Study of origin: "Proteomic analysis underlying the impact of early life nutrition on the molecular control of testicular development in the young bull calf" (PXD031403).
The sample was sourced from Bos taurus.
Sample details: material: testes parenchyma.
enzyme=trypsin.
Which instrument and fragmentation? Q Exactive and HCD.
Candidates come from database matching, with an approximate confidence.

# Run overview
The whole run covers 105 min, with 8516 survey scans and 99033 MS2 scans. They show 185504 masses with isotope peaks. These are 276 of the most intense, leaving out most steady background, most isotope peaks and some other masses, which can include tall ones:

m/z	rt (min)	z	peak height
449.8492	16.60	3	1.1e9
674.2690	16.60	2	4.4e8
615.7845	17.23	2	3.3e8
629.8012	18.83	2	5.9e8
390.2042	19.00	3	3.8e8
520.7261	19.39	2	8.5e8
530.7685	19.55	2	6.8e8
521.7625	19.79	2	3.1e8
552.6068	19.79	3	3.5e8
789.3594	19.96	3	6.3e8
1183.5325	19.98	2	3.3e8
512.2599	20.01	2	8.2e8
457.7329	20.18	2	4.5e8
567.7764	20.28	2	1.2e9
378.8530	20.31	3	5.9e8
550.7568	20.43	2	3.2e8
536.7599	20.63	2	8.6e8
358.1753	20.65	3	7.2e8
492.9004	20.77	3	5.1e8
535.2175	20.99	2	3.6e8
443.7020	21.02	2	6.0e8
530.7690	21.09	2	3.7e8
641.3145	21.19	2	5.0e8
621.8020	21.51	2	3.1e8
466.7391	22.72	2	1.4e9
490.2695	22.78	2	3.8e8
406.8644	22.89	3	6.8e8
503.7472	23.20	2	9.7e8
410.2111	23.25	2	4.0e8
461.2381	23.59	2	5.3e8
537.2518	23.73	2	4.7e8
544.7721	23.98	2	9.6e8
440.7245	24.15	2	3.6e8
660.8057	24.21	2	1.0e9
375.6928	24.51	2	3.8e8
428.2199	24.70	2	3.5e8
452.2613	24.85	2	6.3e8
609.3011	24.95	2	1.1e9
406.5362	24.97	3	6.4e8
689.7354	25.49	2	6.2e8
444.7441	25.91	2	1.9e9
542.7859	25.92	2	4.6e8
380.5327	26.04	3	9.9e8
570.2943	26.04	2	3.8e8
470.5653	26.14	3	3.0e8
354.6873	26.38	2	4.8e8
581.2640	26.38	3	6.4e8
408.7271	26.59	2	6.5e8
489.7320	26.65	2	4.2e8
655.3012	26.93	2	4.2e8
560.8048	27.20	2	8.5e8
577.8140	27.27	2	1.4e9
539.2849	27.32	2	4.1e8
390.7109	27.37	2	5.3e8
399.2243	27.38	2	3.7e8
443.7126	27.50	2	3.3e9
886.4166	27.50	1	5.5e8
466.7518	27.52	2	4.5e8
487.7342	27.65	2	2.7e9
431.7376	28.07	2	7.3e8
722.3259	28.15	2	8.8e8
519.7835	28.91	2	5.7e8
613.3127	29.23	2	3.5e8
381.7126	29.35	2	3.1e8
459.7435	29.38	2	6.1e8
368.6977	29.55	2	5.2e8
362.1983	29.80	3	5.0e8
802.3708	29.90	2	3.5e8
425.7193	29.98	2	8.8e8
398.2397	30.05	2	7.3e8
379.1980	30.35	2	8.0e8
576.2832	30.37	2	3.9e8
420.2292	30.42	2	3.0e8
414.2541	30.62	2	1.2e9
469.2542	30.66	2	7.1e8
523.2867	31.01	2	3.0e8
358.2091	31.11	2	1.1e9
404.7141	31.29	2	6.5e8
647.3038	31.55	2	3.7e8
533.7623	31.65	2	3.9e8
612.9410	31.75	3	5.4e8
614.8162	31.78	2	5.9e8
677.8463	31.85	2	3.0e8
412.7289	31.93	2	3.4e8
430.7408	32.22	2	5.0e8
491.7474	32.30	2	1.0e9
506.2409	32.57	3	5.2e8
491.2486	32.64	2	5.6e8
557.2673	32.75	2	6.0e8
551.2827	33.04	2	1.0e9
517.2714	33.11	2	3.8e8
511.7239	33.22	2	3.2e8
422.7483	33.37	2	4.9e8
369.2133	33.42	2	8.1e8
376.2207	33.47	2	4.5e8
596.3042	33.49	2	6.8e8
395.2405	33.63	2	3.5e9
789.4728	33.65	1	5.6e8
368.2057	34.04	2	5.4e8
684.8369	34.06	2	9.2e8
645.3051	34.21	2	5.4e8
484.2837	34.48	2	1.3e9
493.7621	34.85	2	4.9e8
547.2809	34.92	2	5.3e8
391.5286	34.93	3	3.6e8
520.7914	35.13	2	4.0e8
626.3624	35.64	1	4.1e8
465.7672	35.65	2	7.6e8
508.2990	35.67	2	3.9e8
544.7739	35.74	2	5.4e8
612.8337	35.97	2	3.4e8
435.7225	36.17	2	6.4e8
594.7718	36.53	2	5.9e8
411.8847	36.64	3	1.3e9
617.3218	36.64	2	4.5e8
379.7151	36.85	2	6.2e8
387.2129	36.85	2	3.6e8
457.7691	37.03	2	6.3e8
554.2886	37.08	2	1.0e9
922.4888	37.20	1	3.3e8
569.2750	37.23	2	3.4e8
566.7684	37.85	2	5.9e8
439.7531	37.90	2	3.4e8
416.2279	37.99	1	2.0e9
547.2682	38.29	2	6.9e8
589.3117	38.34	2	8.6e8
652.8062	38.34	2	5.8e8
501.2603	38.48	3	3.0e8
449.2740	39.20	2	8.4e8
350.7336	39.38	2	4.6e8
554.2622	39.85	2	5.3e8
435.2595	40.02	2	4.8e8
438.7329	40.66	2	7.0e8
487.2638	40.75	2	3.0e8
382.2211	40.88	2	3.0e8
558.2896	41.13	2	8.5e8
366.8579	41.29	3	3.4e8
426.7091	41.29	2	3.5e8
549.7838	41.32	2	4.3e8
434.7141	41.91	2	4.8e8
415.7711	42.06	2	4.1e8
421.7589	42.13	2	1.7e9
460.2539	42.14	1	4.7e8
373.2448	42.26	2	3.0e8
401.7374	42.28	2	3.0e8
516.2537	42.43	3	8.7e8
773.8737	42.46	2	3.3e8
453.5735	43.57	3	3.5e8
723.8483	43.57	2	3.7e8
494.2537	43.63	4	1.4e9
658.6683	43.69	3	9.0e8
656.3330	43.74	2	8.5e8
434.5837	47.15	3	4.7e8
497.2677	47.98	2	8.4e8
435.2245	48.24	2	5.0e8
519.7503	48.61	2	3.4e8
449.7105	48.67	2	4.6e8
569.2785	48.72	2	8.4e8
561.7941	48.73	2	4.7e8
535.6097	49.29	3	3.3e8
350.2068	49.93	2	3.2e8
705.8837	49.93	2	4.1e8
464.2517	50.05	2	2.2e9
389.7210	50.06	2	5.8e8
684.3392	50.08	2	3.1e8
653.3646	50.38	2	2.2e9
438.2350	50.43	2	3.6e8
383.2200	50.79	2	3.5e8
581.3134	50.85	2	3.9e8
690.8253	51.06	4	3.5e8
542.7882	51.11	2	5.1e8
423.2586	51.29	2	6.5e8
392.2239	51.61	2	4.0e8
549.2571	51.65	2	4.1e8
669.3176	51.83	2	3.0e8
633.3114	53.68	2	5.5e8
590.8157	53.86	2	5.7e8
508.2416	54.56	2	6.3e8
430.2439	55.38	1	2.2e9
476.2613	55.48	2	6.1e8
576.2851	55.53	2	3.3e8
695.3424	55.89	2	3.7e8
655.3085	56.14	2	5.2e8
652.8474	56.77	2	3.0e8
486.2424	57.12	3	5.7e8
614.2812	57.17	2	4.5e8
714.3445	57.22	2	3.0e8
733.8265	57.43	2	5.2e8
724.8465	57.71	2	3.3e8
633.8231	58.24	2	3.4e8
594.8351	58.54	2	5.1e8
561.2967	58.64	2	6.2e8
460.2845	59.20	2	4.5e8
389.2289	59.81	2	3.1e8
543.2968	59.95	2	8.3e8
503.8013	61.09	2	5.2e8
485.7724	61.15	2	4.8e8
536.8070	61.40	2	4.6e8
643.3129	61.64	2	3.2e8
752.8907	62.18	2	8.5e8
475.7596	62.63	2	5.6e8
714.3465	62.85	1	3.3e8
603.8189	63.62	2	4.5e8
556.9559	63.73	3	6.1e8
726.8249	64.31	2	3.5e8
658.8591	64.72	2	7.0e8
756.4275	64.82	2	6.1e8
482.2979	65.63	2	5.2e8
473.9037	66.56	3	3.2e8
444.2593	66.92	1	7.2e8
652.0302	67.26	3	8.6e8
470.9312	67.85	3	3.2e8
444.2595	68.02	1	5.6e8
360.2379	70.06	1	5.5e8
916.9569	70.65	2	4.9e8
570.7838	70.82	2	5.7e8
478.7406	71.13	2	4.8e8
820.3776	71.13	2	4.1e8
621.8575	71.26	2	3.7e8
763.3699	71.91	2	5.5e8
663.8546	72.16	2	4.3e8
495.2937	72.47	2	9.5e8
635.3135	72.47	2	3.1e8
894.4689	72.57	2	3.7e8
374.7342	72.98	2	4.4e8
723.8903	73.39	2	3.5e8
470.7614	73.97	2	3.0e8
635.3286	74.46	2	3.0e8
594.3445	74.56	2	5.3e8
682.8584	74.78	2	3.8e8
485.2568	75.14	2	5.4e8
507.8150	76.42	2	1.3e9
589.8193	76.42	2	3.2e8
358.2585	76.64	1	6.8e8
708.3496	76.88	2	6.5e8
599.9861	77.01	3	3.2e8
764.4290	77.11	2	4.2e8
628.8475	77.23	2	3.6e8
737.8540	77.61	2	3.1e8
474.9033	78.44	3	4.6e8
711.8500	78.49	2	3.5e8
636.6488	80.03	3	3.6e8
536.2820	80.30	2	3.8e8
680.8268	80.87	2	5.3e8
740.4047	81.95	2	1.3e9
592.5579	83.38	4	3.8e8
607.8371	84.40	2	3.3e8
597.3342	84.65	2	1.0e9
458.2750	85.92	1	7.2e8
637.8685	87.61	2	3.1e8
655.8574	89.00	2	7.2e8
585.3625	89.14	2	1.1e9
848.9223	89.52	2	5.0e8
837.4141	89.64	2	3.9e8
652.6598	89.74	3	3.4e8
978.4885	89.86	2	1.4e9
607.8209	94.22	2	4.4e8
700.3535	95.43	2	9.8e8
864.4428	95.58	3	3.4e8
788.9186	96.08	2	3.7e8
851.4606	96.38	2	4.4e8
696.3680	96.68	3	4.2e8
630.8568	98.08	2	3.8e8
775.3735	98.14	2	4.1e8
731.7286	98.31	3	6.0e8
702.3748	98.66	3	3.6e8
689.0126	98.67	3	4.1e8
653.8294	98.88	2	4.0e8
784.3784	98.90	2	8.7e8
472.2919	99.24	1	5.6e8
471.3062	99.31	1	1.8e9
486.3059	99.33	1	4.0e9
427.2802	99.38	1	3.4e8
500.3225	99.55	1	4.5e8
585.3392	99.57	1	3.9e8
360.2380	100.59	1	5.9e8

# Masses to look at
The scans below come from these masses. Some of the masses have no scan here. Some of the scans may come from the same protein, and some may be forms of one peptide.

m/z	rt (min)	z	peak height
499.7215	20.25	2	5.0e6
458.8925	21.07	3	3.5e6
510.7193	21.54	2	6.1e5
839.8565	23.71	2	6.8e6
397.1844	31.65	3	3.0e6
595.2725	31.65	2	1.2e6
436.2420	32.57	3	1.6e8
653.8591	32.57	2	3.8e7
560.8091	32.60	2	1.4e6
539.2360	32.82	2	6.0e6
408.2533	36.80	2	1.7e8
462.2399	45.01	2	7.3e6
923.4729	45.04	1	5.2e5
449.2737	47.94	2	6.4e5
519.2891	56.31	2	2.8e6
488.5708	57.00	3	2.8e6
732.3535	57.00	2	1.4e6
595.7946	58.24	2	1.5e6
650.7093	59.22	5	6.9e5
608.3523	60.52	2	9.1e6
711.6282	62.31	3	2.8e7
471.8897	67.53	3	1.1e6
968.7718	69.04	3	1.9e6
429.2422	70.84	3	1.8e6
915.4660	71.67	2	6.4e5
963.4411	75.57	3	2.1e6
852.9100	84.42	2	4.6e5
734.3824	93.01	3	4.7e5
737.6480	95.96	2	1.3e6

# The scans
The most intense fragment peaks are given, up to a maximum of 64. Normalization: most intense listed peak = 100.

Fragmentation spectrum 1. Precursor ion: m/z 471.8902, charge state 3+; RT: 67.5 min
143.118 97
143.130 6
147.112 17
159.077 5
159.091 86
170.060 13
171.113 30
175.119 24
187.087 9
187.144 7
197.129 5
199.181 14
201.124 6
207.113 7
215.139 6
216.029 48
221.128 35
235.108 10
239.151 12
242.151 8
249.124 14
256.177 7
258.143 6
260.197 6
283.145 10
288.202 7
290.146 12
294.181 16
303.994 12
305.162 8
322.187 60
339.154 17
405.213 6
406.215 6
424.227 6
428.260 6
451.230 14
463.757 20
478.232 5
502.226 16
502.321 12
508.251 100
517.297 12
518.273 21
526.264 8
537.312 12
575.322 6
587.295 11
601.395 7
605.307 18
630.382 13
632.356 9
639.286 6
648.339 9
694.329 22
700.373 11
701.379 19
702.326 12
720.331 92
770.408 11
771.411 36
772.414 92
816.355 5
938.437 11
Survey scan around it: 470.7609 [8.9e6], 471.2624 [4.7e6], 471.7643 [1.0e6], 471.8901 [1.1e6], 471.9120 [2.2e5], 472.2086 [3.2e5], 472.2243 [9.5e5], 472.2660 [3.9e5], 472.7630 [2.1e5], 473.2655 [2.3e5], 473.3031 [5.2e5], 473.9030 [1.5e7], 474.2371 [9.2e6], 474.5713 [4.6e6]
Top hit: VRFDSDWGEFR [high, 99%]
Protein: MHC class II antigen (BoLA-DRB3, Q8MHP1)
Matched peaks: y1 at 175.119; y2 at 322.187; y3 at 451.230; y4 at 508.251; y5 at 694.329; b2 at 256.177; b4 at 518.273; b5 at 605.307; b6 at 720.331; y2-NH3 at 305.162; y5-NH3++ at 339.154; b2-NH3 at 239.151; b5-H2O at 587.295; b6-H2O at 702.326; imm(W) at 159.091

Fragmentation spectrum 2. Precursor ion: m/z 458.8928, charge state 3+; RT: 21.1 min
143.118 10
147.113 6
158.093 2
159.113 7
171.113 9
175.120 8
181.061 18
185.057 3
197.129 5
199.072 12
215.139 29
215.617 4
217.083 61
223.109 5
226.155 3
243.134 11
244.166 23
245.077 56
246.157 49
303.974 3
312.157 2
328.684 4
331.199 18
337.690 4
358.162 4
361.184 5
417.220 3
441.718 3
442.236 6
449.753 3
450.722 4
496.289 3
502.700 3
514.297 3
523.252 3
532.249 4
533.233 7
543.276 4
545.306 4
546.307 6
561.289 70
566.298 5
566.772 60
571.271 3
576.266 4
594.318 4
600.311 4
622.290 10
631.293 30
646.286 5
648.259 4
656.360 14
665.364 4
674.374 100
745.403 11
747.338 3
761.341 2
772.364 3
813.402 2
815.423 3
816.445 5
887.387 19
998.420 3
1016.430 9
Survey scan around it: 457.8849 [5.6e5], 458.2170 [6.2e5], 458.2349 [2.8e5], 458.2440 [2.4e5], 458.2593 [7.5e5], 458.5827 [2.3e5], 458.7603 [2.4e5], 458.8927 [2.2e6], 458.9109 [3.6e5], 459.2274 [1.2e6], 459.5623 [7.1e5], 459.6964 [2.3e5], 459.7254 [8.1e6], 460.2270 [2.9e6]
Top hit: LESQRLDGDDAR [high, 99%]
Protein: Protein HEXIM1 (HEXIM1, Q0X0C4)
Matched peaks: y1 at 175.120; y2 at 246.157; y3 at 361.184; y5 at 533.233; y6 at 648.259; y7 at 761.341; y9++ at 523.252; y10++ at 566.772; y11++ at 631.293; b2 at 243.134; y1-NH3 at 158.093; y11-H2O++ at 622.290; b3-H2O at 312.157; b8-NH3++ at 441.718; a2 at 215.139

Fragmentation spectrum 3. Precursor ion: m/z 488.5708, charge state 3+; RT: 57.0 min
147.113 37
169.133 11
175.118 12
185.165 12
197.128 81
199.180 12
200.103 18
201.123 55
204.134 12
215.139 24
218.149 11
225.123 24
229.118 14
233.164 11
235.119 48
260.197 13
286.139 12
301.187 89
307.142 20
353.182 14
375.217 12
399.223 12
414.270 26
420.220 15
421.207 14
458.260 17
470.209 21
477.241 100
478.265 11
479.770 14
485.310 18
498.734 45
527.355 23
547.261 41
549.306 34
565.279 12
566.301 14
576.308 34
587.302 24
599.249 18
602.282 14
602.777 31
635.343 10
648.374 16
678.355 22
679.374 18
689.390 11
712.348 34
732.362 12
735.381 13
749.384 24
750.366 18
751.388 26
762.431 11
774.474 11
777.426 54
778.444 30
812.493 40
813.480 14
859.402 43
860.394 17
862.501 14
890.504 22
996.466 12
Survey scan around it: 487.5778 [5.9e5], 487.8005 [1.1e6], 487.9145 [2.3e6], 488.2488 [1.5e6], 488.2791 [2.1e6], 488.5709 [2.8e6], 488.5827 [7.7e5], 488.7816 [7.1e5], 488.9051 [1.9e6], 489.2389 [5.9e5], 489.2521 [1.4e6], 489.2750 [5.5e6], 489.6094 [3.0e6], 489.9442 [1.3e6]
Top hit: EIQPHFLEYC[+57.0215]K [high, 99%]
Protein: MHC class II antigen (BoLA-DRB3, Q8MHP1)
Matched peaks: y1 at 147.113; y2 at 307.142; y3 at 470.209; y4 at 599.249; y6 at 859.402; y7 at 996.466; y7++ at 498.734; y8++ at 547.261; y9-H2O++ at 602.282; y9-NH3++ at 602.777; b2-H2O at 225.123; b3-H2O at 353.182; a2 at 215.139
Likely co-fragmented peptide: KSEIEYYAM[+15.9949]LAK (3+), giving y2 at 218.149; b4 at 458.260; y5 at 549.306; b5 at 587.302; b6 at 750.366

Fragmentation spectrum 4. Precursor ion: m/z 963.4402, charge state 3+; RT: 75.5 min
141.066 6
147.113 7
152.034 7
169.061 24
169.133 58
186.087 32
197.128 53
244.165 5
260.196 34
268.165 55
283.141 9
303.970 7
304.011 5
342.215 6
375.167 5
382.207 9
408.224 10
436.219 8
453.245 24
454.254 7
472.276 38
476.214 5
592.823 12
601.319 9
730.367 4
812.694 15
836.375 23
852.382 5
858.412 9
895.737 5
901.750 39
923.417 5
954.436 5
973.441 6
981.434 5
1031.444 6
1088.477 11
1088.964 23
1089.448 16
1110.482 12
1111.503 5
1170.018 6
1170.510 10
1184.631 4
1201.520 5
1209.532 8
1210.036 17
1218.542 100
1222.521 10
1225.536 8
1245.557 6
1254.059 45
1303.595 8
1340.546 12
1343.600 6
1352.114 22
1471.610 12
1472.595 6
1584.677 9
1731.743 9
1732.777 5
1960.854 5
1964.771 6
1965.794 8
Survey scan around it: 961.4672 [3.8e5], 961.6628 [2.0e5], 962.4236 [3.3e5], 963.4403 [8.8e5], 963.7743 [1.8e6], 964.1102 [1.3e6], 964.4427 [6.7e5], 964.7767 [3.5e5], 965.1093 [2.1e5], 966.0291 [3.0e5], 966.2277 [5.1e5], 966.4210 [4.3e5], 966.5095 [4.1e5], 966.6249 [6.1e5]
Top hit: GQPVAPYNTTQFLMDDHDQEEPDLK [high, 99%]
Protein: Protein HEXIM1 (HEXIM1, Q0X0C4)
Matched peaks: y1 at 147.113; y2 at 260.196; y4 at 472.276; y5 at 601.319; y6 at 730.367; y7 at 858.412; y8 at 973.441; y10 at 1225.536; y11 at 1340.546; y12 at 1471.610; y13 at 1584.677; y14 at 1731.743; y16 at 1960.854; y17++ at 1031.444; y18++ at 1088.477; y19++ at 1170.018; y20++ at 1218.542; y21++ at 1254.059; y22++ at 1303.595; y23++ at 1352.114; y23+++ at 901.750; b2 at 186.087; b3 at 283.141; b4 at 382.207; b5 at 453.245; y20-H2O++ at 1209.532; y20-NH3++ at 1210.036; y21-NH3++ at 1245.557; y23-NH3++ at 1343.600; b2-NH3 at 169.061; b5-NH3 at 436.219; internal PV-CO at 169.133; internal PV at 197.128; internal PVA at 268.165; internal PYN at 375.167; internal PYNT at 476.214; y19++ 13C at 1170.510

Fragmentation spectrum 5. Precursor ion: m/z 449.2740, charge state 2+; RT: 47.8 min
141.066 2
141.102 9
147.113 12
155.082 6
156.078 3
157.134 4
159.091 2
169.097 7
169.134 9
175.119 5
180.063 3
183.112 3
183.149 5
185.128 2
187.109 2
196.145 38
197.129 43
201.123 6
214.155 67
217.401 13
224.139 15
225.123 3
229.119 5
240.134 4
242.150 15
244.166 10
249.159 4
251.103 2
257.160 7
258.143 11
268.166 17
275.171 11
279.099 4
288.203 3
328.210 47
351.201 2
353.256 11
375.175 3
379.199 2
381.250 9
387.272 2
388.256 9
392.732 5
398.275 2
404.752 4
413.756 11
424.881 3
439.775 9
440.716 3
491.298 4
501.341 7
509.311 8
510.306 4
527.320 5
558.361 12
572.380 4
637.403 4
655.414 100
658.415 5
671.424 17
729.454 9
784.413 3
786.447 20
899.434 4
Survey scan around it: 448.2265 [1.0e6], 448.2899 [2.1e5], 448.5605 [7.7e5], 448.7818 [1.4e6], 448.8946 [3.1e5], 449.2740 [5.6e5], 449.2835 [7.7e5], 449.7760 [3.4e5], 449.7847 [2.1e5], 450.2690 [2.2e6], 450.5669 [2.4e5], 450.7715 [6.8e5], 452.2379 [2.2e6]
Top hit: APATSLLPK [fairly high, 90%]
Protein: Myocardin related transcription factor A (MRTFA, E1BDD9)
Matched peaks: y1 at 147.113; y2 at 244.166; y6 at 658.415; y7 at 729.454; y8++ at 413.756; b2 at 169.097; b3 at 240.134; y8-H2O++ at 404.752; a2 at 141.102

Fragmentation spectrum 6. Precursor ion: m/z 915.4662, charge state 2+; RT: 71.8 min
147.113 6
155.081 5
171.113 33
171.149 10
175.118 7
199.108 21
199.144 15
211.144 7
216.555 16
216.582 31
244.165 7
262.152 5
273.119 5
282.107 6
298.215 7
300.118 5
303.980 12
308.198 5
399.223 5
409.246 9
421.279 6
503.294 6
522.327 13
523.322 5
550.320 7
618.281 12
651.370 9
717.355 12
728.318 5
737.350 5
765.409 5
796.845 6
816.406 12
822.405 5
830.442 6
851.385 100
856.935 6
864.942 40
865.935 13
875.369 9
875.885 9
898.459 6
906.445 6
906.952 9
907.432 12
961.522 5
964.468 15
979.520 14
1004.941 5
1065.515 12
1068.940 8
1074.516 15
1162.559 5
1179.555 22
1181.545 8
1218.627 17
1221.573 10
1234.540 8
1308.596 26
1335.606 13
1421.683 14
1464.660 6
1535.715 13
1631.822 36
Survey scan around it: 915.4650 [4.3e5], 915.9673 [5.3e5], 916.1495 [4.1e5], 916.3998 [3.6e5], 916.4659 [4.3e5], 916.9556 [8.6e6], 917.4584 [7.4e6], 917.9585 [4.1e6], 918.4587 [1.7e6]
Top hit: TPPLLENTLPQC[+57.0215]YQR [high, 99%]
Protein: Zinc transporter 7 (SLC30A7, A4IFD7)
Matched peaks: y1 at 175.118; y6 at 851.385; y7 at 964.468; y8 at 1065.515; y9 at 1179.555; y10 at 1308.596; y11 at 1421.683; y13 at 1631.822; y13++ at 816.406; y14++ at 864.942; b2 at 199.108; b4 at 409.246; b5 at 522.327; b6 at 651.370; b7 at 765.409; b9-H2O at 961.522; a2 at 171.113; prec-H2O++ at 906.445; prec-NH3++ at 906.952; internal PL at 211.144; internal PPL at 308.198; internal PPLL at 421.279; internal PPLLE at 550.320

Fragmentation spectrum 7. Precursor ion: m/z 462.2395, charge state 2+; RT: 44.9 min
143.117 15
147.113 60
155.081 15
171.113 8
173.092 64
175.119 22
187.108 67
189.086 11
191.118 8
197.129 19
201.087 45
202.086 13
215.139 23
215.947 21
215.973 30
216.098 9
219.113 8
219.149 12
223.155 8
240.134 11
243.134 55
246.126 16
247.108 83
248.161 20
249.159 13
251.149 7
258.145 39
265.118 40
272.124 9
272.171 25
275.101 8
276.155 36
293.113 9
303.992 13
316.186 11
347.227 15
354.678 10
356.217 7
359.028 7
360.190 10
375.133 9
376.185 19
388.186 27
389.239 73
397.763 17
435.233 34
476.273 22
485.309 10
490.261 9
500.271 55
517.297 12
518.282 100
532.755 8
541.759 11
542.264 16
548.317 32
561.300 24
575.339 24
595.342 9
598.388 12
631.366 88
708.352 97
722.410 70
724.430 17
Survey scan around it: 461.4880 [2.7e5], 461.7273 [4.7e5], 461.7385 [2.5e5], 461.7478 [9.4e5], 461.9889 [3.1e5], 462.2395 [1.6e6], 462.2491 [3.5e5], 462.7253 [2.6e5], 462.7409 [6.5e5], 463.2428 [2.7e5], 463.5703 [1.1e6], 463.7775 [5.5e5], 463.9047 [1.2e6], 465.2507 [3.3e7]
Top hit: EYLELEK [fairly high, 95%]
Protein: Protein HEXIM1 (HEXIM1, Q0X0C4)
Matched peaks: y1 at 147.113; y2 at 276.155; y3 at 389.239; y4 at 518.282; y5 at 631.366; y5++ at 316.186; b2 at 293.113; y2-H2O at 258.145; y4-H2O at 500.271; b2-H2O at 275.101; b3-H2O at 388.186; a2 at 265.118; internal LEL at 356.217
Likely co-fragmented peptide: DVC[+57.0215]LYPR (2+), giving y1 at 175.119; y2 at 272.171; b3 at 375.133; y3 at 435.233; y4 at 548.317; y5 at 708.352

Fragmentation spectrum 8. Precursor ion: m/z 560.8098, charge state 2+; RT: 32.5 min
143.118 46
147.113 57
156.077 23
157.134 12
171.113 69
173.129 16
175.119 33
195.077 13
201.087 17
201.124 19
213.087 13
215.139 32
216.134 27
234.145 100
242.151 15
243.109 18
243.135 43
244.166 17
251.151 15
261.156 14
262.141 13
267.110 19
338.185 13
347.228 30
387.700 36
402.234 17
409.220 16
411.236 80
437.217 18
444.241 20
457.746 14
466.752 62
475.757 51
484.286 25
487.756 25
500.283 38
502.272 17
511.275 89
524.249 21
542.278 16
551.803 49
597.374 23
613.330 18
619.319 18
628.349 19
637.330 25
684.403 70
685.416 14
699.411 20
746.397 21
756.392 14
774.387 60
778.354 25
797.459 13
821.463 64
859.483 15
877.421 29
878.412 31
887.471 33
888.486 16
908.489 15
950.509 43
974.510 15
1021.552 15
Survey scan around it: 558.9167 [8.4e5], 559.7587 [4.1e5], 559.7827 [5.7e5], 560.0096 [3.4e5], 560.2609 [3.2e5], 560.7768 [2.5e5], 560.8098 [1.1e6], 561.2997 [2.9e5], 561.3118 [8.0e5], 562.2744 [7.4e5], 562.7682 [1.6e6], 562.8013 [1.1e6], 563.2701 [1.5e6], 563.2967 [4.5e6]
Top hit: VAEHSLHLSK [high, 99%]
Protein: Peroxiredoxin-4 (PRDX4, Q9BGI2)
Matched peaks: y1 at 147.113; y2 at 234.145; y3 at 347.228; y4 at 484.286; y5 at 597.374; y6 at 684.403; y7 at 821.463; y7++ at 411.236; y8 at 950.509; y8++ at 475.757; y9 at 1021.552; y9++ at 511.275; b2 at 171.113; b4 at 437.217; b5 at 524.249; b6 at 637.330; b7 at 774.387; b7++ at 387.700; b8 at 887.471; b8++ at 444.241; b9 at 974.510; b9++ at 487.756; y2-H2O at 216.134; y7-H2O++ at 402.234; y8-H2O++ at 466.752; y9-H2O++ at 502.272; b6-H2O at 619.319; b7-H2O at 756.392; a2 at 143.118; a4 at 409.220; a7 at 746.397; a8 at 859.483; prec-H2O++ at 551.803; internal SL-CO at 173.129; internal AE at 201.087; internal SL at 201.124; internal LH at 251.151; internal EH at 267.110; internal HSL at 338.185

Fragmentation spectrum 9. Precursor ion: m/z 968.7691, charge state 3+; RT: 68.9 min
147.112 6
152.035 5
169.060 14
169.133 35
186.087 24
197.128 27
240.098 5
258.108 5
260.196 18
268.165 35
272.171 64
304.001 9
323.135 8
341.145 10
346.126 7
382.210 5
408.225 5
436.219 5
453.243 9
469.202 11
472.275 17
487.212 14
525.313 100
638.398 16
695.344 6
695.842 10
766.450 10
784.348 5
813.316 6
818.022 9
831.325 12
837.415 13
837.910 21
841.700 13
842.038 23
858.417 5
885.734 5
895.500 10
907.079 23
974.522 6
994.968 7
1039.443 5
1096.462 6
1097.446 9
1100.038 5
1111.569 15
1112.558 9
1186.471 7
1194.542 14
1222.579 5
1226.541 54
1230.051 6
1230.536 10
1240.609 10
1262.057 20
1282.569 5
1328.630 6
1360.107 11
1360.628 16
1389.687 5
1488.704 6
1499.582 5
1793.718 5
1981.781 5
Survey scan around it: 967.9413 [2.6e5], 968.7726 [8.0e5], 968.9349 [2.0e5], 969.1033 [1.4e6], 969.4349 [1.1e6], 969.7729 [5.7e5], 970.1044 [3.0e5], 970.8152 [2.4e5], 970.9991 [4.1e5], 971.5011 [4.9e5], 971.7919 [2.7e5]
Top hit: EAGTQPSC[+57.0215]PEETETFESEEQLPGVPR [fairly high, 90%]
Matched peaks: y2 at 272.171; y5 at 525.313; y6 at 638.398; y7 at 766.450; y8 at 895.500; y10 at 1111.569; y11 at 1240.609; y13 at 1488.704; b3 at 258.108; b5 at 487.212; b8 at 831.325; b11 at 1186.471; b16 at 1793.718; b3-H2O at 240.098; b4-H2O at 341.145; b5-H2O at 469.202; b8-H2O at 813.316; b14-H2O at 1499.582; internal LPG at 268.165; internal ESE at 346.126

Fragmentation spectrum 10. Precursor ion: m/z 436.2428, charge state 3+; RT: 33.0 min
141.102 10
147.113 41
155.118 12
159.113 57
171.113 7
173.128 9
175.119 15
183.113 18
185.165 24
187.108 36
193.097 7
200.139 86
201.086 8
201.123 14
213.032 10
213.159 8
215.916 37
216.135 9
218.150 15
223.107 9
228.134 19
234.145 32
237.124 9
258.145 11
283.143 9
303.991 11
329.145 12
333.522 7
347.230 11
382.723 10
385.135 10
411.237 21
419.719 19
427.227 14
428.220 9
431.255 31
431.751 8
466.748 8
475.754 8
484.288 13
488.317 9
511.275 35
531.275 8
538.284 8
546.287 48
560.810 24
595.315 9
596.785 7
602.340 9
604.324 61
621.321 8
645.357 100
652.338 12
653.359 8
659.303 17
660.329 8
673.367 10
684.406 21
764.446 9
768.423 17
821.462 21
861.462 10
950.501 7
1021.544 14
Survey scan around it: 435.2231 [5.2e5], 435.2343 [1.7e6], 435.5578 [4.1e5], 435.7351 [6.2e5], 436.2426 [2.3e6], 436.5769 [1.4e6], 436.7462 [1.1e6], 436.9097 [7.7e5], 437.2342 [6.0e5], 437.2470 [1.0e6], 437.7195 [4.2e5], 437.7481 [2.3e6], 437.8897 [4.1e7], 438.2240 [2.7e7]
Relative to scan 8, the neutral mass is about 186.10 Da heavier. Shared peaks include that scan's y4, y6, y7, y7++, y8, y8++, y9 and y9++.
Top hit: VSVAEHSLHLSK [high, 99%]
Protein: Peroxiredoxin-4 (PRDX4, Q9BGI2)
Matched peaks: y1 at 147.113; y2 at 234.145; y3 at 347.230; y4 at 484.288; y6 at 684.406; y7 at 821.462; y7++ at 411.237; y8 at 950.501; y8++ at 475.754; y9 at 1021.544; y9++ at 511.275; y10++ at 560.810; y11++ at 604.324; b2 at 187.108; y2-H2O at 216.135; y8-H2O++ at 466.748; y11-H2O++ at 595.315; a2 at 159.113; internal SVA at 258.145

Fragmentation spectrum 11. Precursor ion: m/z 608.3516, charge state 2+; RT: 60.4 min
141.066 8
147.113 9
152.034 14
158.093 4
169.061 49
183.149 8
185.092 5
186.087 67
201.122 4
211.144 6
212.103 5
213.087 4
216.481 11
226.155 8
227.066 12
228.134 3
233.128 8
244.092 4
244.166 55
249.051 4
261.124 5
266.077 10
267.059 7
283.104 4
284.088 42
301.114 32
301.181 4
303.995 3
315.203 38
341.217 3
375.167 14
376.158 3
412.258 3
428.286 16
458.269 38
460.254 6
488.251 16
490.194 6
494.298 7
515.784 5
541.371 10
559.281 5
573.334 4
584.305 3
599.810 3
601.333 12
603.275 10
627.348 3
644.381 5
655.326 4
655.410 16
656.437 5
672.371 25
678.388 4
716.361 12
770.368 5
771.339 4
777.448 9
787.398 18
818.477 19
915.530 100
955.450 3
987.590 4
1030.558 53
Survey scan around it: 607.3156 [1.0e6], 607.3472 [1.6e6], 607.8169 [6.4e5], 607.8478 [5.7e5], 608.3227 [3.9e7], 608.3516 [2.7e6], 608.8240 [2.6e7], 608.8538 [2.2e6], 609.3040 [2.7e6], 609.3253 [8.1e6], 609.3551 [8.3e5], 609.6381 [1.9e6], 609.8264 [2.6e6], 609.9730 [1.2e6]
Top hit: VEPIVTVYPAK [fairly high, 90%]
Protein: MHC class II antigen (BoLA-DRB3, Q8MHP1)
Matched peaks: y1 at 147.113; y3 at 315.203; y6 at 678.388; y7 at 777.448; y9 at 987.590; y9++ at 494.298; y4-H2O at 460.254; a2 at 201.122
Likely co-fragmented peptide: GQDPYNILAPK (2+), giving b2 at 186.087; y2 at 244.166; b3 at 301.114; y4 at 428.286; y5 at 541.371; y6 at 655.410; y7 at 818.477; y8 at 915.530; y9 at 1030.558

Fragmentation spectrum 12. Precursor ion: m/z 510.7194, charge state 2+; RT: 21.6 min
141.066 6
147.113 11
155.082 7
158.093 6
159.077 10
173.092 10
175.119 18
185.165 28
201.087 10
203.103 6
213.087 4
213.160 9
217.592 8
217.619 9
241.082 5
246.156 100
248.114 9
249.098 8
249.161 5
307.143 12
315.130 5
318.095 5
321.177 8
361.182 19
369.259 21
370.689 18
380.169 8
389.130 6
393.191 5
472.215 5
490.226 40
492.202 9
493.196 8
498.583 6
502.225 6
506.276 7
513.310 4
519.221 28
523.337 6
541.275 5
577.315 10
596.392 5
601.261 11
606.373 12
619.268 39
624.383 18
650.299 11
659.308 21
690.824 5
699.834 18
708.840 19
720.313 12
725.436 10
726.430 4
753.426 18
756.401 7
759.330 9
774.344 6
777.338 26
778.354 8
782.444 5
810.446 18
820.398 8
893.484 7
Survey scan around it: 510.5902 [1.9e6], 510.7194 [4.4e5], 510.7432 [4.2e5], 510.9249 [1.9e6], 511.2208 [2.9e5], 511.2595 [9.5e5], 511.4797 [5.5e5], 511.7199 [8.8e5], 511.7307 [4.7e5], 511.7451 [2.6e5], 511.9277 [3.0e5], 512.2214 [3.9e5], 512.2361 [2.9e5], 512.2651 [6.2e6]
Top hit: ASDDIPDC[+57.0215]K [fairly high, 90%]
Protein: Integrator complex subunit 9 (INTS9, Q2KJA6)
Matched peaks: y1 at 147.113; y2 at 307.143; y4 at 519.221; b2 at 159.077; b4 at 389.130; b2-H2O at 141.066
Likely co-fragmented peptide: IVRPGTEGTEEDAR (3+), giving y1 at 175.119; b2 at 213.160; y2 at 246.156; y3 at 361.182; b3 at 369.259; y4 at 490.226; b5 at 523.337; y5 at 619.268; b6 at 624.383; y6 at 720.313; b7 at 753.426; y7 at 777.338; b8 at 810.446

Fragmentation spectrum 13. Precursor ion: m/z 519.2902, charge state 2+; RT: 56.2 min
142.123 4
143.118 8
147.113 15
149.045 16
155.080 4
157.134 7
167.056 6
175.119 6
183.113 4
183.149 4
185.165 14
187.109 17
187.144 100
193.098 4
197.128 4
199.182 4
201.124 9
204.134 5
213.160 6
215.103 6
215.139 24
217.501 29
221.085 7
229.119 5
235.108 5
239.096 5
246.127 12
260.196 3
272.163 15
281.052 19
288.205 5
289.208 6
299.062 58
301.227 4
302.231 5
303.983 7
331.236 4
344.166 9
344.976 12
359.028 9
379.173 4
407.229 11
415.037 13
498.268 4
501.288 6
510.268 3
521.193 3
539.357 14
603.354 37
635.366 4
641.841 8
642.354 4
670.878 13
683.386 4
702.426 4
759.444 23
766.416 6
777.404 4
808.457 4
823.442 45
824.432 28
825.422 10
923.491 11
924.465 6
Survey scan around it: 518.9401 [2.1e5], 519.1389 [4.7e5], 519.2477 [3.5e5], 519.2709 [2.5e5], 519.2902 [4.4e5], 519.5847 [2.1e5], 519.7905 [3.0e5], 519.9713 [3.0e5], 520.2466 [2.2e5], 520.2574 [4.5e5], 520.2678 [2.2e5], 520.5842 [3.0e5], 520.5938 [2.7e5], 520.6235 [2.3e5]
Top hit: TIGYPVM[+15.9949]IK [high, 99%]
Protein: Methylcrotonoyl-CoA carboxylase subunit alpha, mitochondrial (MCCC1, E1BGC1)
Matched peaks: y1 at 147.113; y2 at 260.196; y3 at 407.229; y5 at 603.354; y6 at 766.416; y7 at 823.442; b2 at 215.139; b3 at 272.163; y5-CH4SO at 539.357; y7-CH4SO at 759.444; b2-H2O at 197.128; a2 at 187.144; internal PVM[+15.9949] at 344.166

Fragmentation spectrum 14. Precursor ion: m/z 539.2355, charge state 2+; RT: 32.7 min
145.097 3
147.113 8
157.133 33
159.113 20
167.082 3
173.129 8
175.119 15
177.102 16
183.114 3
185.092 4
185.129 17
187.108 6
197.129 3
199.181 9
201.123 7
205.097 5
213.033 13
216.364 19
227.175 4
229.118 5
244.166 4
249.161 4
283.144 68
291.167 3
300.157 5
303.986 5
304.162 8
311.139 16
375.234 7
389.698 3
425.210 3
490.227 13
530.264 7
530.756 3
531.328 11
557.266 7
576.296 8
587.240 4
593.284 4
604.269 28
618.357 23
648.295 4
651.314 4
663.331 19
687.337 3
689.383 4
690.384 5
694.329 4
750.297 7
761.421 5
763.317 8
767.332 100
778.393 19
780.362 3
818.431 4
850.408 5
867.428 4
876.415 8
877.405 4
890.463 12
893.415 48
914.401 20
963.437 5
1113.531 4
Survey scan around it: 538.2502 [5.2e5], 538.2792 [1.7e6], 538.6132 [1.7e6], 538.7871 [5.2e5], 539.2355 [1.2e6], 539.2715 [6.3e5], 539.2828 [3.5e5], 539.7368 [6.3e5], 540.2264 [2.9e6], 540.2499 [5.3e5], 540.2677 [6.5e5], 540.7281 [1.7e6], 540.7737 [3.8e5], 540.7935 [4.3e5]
Top hit: YFYNGEER [high, 99%]
Protein: MHC class II antigen (BoLA-DRB3, Q8MHP1)
Matched peaks: y1 at 175.119; y2 at 304.162; y4 at 490.227; y5 at 604.269; y6 at 767.332; y7 at 914.401; b2 at 311.139; y5-NH3 at 587.240; a2 at 283.144

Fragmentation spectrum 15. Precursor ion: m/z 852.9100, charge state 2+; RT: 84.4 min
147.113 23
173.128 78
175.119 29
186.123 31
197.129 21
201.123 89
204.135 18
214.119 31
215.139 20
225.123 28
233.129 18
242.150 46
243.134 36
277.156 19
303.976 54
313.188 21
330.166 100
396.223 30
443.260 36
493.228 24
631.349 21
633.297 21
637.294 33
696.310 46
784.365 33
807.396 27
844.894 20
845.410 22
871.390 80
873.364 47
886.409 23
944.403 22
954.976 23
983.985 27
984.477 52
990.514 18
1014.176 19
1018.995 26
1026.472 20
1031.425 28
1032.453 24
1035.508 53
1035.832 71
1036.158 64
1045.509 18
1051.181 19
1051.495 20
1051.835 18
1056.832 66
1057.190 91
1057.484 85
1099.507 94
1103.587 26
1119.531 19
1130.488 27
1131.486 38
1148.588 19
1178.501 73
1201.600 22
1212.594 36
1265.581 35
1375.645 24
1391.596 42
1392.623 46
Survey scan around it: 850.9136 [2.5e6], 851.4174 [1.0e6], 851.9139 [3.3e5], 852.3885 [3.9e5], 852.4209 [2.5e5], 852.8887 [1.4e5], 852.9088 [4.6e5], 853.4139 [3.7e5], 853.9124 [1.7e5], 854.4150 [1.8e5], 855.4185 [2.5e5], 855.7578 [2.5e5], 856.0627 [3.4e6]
Top hit: SLEYLDLSFNQM[+15.9949]TK [high, 99%]
Protein: Lumican (LUM, Q05443)
Matched peaks: y1 at 147.113; y5 at 637.294; y6 at 784.365; y7 at 871.390; y8 at 984.477; y9 at 1099.507; y10 at 1212.594; y11 at 1375.645; b2 at 201.123; b3 at 330.166; b4 at 493.228; y7-CH4SO at 807.396; y9-CH4SO at 1035.508; y10-CH4SO at 1148.588; a2 at 173.128

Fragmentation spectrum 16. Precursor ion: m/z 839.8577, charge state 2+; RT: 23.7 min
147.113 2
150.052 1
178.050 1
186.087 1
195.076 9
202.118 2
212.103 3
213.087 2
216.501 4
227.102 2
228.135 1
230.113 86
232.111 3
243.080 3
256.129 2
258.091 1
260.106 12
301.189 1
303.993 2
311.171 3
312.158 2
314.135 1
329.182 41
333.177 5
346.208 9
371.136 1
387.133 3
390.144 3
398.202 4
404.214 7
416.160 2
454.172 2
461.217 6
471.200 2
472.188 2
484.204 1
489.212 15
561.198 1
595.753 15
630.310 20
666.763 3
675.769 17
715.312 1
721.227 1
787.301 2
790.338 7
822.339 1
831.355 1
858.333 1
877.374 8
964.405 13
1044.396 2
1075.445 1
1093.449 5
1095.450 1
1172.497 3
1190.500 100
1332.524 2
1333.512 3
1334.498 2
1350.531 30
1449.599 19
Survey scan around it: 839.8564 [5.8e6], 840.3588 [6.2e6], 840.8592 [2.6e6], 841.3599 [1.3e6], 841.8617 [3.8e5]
Top hit: TQVC[+57.0215]PESSC[+57.0215]PEAGEK [high, 99%]
Protein: Protein HEXIM1 (HEXIM1, Q0X0C4)
Matched peaks: y1 at 147.113; y3 at 333.177; y4 at 404.214; y6 at 630.310; y7 at 790.338; y8 at 877.374; y9 at 964.405; y10 at 1093.449; y11 at 1190.500; y11++ at 595.753; y12 at 1350.531; y12++ at 675.769; y13 at 1449.599; b2 at 230.113; b3 at 329.182; b4 at 489.212; b6 at 715.312; y10-H2O at 1075.445; y11-H2O at 1172.497; y12-H2O at 1332.524; y12-NH3 at 1333.512; y12-H2O++ at 666.763; b2-H2O at 212.103; b2-NH3 at 213.087; b3-H2O at 311.171; b3-NH3 at 312.158; b4-H2O at 471.200; b4-NH3 at 472.188; a2 at 202.118; a3 at 301.189; a4 at 461.217; internal PE at 227.102; internal QV at 228.135; internal VC[+57.0215]-CO at 232.111; internal C[+57.0215]P at 258.091; internal VC[+57.0215] at 260.106; internal PES at 314.135; internal C[+57.0215]PE at 387.133; internal PEAGE at 484.204; internal PESSC[+57.0215] at 561.198

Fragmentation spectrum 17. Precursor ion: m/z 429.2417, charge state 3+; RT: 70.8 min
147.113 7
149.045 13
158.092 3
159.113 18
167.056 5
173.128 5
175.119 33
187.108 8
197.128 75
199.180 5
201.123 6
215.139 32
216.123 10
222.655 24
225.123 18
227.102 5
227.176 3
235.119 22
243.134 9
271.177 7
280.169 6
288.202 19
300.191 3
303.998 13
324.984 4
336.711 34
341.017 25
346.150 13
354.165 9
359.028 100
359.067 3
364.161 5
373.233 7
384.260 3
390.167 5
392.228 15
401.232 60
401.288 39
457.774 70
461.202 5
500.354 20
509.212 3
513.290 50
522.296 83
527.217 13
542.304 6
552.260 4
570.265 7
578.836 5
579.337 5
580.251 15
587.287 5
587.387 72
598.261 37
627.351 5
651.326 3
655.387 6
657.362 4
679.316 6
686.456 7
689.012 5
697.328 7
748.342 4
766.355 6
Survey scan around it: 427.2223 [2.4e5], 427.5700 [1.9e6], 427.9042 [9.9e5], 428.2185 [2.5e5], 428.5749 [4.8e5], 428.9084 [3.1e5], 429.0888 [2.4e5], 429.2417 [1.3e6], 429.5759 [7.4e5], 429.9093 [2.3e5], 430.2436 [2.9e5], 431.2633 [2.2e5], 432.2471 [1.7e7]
Top hit: ELELELDRLR [high, 99%]
Protein: Protein HEXIM1 (HEXIM1, Q0X0C4)
Matched peaks: y1 at 175.119; y2 at 288.202; y3++ at 222.655; y4++ at 280.169; y5++ at 336.711; y6++ at 401.232; y7++ at 457.774; y8++ at 522.296; y9++ at 578.836; b2 at 243.134; y1-NH3 at 158.092; y2-NH3 at 271.177; y4-NH3 at 542.304; y5-NH3 at 655.387; y6-H2O++ at 392.228; y8-H2O++ at 513.290; b2-H2O at 225.123; b3-H2O at 354.165; a2 at 215.139; y9++ 13C at 579.337

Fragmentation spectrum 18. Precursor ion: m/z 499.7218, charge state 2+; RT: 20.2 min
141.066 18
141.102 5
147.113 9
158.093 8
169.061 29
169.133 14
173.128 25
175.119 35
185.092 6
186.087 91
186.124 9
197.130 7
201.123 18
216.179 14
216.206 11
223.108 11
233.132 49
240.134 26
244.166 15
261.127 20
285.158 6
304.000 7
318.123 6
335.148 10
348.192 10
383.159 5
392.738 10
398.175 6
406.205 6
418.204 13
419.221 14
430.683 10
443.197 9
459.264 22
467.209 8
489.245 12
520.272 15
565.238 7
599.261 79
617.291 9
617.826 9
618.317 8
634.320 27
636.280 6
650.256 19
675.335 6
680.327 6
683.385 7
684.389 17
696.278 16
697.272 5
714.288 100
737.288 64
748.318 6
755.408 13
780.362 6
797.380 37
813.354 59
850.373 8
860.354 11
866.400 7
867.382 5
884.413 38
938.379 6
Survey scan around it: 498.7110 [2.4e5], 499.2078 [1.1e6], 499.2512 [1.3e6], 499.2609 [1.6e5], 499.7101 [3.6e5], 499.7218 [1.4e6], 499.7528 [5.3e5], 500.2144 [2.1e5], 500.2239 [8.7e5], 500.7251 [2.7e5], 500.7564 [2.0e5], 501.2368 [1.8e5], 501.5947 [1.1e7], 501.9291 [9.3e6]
Top hit: ANVDTYC[+57.0215]R [high, 99%]
Protein: a variant or close relative of MHC class II antigen (BoLA-DRB3, Q8MHP1)
Matched peaks: y1 at 175.119; y2 at 335.148; y4 at 599.261; y5 at 714.288; y6 at 813.354; b2 at 186.087; b3 at 285.158; y2-NH3 at 318.123; y5-H2O at 696.278; y6-H2O++ at 398.175; b2-NH3 at 169.061; b4-NH3 at 383.159; a2 at 158.093
Likely co-fragmented peptide: LSYNTASNK (2+), giving y1 at 147.113; b2 at 201.123; y5 at 520.272; y6 at 634.320; y7 at 797.380; y8 at 884.413

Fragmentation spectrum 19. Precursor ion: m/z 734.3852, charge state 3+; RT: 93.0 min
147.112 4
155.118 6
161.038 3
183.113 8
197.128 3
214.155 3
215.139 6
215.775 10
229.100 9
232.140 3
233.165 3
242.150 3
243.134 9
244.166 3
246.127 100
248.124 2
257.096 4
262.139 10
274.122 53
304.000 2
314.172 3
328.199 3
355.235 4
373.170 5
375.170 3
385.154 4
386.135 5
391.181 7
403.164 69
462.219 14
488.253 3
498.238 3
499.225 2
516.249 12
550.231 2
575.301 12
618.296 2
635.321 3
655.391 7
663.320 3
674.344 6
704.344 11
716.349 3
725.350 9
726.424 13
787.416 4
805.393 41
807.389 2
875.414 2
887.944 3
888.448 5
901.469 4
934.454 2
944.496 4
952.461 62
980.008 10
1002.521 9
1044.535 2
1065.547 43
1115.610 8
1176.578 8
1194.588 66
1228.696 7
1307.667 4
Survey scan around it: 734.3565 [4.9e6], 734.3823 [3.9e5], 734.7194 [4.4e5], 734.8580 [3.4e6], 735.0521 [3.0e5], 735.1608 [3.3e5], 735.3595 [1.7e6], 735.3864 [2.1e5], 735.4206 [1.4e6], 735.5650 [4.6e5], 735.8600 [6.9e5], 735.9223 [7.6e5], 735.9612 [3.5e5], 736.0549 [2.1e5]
Top hit: LEALDQWYREELPAAIGAR [fairly high, 90%]
Protein: Uncharacterized protein (LOC516108, F1MEN1)
Matched peaks: y7 at 655.391; y7++ at 328.199; y15++ at 887.944; y16++ at 944.496; y17++ at 980.008; y18++ at 1044.535; b2 at 243.134; b3 at 314.172; a2 at 215.139; y15++ 13C at 888.448
Likely co-fragmented peptide: C[+57.0215]LELFTELAEDK (2+), giving y1 at 147.112; y2 at 262.139; b2 at 274.122; y3 at 391.181; b3 at 403.164; y4 at 462.219; b4 at 516.249; y5 at 575.301; b5 at 663.320; y6 at 704.344; y7 at 805.393; y8 at 952.461; y9 at 1065.547; y10 at 1194.588

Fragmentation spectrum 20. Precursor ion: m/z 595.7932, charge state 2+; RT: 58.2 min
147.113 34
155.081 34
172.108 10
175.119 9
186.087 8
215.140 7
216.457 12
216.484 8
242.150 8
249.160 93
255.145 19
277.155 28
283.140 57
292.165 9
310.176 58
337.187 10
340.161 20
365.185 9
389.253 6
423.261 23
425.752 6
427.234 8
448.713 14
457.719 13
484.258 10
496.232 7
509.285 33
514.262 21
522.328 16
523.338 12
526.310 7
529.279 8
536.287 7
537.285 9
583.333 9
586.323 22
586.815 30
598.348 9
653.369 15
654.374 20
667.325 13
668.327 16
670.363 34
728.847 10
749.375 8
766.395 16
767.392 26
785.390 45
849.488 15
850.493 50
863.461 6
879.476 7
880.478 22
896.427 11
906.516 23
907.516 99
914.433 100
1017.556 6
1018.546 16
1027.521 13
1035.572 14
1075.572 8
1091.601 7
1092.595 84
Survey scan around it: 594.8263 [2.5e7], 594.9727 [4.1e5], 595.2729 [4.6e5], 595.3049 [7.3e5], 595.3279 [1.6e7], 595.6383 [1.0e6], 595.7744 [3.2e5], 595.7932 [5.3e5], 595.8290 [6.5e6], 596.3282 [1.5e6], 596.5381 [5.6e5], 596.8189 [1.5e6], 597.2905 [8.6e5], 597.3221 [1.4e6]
Top hit: YLEDSGHTLR [high, 99%]
Protein: Peroxiredoxin-4 (PRDX4, Q9BGI2)
Matched peaks: y1 at 175.119; y3 at 389.253; y4 at 526.310; y5 at 583.333; y5++ at 292.165; y6 at 670.363; y7 at 785.390; y8 at 914.433; y8++ at 457.719; y9 at 1027.521; y9++ at 514.262; b2 at 277.155; y4-NH3 at 509.285; y8-H2O at 896.427; y8-H2O++ at 448.713; a2 at 249.160

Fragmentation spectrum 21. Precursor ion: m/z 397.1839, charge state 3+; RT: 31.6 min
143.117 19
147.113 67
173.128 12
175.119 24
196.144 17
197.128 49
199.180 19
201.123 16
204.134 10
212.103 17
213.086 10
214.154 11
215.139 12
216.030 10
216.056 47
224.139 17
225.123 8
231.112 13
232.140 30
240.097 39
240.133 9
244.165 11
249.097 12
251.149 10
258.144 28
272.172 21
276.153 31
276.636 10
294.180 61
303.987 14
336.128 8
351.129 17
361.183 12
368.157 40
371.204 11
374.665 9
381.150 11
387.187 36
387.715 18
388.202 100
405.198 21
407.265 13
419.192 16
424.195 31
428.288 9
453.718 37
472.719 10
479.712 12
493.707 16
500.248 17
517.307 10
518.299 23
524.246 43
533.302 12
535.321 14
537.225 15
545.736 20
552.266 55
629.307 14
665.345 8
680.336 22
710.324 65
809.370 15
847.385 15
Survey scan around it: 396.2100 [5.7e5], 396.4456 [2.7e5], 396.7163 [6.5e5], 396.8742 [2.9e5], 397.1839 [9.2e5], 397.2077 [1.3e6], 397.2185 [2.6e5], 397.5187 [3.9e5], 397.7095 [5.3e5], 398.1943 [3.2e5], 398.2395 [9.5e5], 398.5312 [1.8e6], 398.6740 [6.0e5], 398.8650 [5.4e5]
Top hit: VNEHWYEGR [high, 99%]
Protein: Vinexin (SORBS3, A0A3Q1M0U3)
Matched peaks: y1 at 175.119; y2 at 232.140; y3 at 361.183; y4 at 524.246; y5 at 710.324; y6 at 847.385; y6++ at 424.195; y8++ at 545.736; b7++ at 479.712; y8-NH3++ at 537.225

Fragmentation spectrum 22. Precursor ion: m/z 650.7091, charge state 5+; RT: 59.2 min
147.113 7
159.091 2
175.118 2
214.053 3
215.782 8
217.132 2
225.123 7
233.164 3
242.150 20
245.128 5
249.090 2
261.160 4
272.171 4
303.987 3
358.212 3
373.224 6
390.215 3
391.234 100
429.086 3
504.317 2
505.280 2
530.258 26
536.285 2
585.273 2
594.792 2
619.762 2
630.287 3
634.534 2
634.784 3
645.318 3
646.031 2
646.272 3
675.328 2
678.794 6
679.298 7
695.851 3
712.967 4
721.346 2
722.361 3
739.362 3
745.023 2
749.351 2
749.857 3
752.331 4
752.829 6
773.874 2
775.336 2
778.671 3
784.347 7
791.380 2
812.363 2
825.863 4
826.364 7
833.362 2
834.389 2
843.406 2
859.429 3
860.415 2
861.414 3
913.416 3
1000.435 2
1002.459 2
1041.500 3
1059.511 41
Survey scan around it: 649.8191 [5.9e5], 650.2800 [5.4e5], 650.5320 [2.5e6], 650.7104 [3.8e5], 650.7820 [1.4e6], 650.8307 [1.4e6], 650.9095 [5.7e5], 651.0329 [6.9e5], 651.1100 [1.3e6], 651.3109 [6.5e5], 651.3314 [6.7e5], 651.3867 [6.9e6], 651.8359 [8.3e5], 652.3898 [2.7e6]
Top hit: SALSHPGGSSHPPDLGTSSSTTSEIHWTPYR [fairly high, 90%]
Protein: Vinexin (SORBS3, A0A3Q1M0U3)
Matched peaks: y1 at 175.118; y4 at 536.285; y5 at 722.361; y6 at 859.429; y9++ at 594.792; y10++ at 645.318; y11++ at 695.851; y12++ at 739.362; b16++ at 749.351; b18++ at 843.406; y13-H2O++ at 773.874; y19-NH3++ at 1059.511; b18-H2O++ at 834.389; imm(W) at 159.091; b16++ 13C at 749.857

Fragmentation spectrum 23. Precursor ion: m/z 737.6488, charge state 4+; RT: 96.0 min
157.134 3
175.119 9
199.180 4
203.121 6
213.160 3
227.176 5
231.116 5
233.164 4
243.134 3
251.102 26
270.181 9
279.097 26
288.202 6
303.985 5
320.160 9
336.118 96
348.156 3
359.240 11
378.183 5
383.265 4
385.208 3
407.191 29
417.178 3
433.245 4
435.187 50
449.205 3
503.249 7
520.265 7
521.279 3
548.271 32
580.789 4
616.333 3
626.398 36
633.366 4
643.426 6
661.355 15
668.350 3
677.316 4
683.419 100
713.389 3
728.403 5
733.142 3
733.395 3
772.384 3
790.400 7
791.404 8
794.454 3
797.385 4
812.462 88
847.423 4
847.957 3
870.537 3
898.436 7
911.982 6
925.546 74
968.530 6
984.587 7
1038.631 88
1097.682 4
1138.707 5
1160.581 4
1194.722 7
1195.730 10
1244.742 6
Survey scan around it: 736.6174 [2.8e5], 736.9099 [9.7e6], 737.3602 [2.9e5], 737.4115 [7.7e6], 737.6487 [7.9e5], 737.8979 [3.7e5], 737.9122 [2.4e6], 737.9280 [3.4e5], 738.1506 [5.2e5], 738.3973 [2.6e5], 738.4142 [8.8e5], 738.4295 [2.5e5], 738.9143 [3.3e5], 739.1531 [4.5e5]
Top hit: ELELELDRLRAENLQLLTENELHR selected as M+1 [fairly high, 90%]
Protein: Protein HEXIM1 (HEXIM1, Q0X0C4)
Matched peaks: y1 at 175.119; y5 at 668.350; y6 at 797.385; y7 at 898.436; b2 at 243.134; b13++ at 791.404; b14++ at 847.957; b15++ at 911.982; b16++ at 968.530; b11-NH3++ at 661.355; prec-NH3++++ at 733.142; prec-NH3++++ 13C at 733.395

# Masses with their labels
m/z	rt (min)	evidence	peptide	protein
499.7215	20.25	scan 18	ANVDTYC[+57.0215]R	a variant or close relative of BoLA-DRB3
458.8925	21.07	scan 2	LESQRLDGDDAR	HEXIM1
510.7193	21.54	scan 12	ASDDIPDC[+57.0215]K	INTS9
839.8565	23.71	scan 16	TQVC[+57.0215]PESSC[+57.0215]PEAGEK	HEXIM1
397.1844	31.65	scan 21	VNEHWYEGR	SORBS3
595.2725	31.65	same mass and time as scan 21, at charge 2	VNEHWYEGR	SORBS3
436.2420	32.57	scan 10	VSVAEHSLHLSK	PRDX4
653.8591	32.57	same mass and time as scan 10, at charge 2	VSVAEHSLHLSK	PRDX4
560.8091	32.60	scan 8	VAEHSLHLSK	PRDX4
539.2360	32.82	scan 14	YFYNGEER	BoLA-DRB3
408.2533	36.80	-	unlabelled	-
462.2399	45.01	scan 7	EYLELEK	HEXIM1
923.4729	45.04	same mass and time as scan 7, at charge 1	EYLELEK	HEXIM1
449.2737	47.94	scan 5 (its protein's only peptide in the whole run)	APATSLLPK	MRTFA (rests on one peptide)
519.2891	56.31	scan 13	TIGYPVM[+15.9949]IK	MCCC1
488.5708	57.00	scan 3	EIQPHFLEYC[+57.0215]K	BoLA-DRB3
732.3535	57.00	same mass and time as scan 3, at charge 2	EIQPHFLEYC[+57.0215]K	BoLA-DRB3
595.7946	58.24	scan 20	YLEDSGHTLR	PRDX4
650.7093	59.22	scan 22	SALSHPGGSSHPPDLGTSSSTTSEIHWTPYR	SORBS3
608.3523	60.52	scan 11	VEPIVTVYPAK	BoLA-DRB3
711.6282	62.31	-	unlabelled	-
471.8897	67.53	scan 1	VRFDSDWGEFR	BoLA-DRB3
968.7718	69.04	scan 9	EAGTQPSC[+57.0215]PEETETFESEEQLPGVPR	-
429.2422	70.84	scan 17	ELELELDRLR	HEXIM1
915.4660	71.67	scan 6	TPPLLENTLPQC[+57.0215]YQR	SLC30A7
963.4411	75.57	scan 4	GQPVAPYNTTQFLMDDHDQEEPDLK	HEXIM1
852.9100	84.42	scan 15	SLEYLDLSFNQM[+15.9949]TK	LUM
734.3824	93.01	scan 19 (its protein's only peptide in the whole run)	LEALDQWYREELPAAIGAR	Uncharacterized protein (F1MEN1) (rests on one peptide)
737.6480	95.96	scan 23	ELELELDRLRAENLQLLTENELHR selected as M+1	HEXIM1

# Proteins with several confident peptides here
- Scans 1, 3, 11, 14 and 18: 5 peptides of MHC class II antigen (BoLA-DRB3, Q8MHP1) or of its close relatives.
- Scans 2, 4, 7, 16, 17 and 23: 6 peptides of Protein HEXIM1 (HEXIM1, Q0X0C4). These scans cover residues 76-90, 158-182, 251-257, 271-282 and 285-308 of its 320 residues.
- Scans 8, 10 and 20: 3 peptides of Peroxiredoxin-4 (PRDX4, Q9BGI2). These scans cover residues 70-81 and 194-203 of its 274 residues.
- Scans 21 and 22: 2 peptides of Vinexin (SORBS3, A0A3Q1M0U3). These scans cover residues 526-534 and 626-656 of its 866 residues.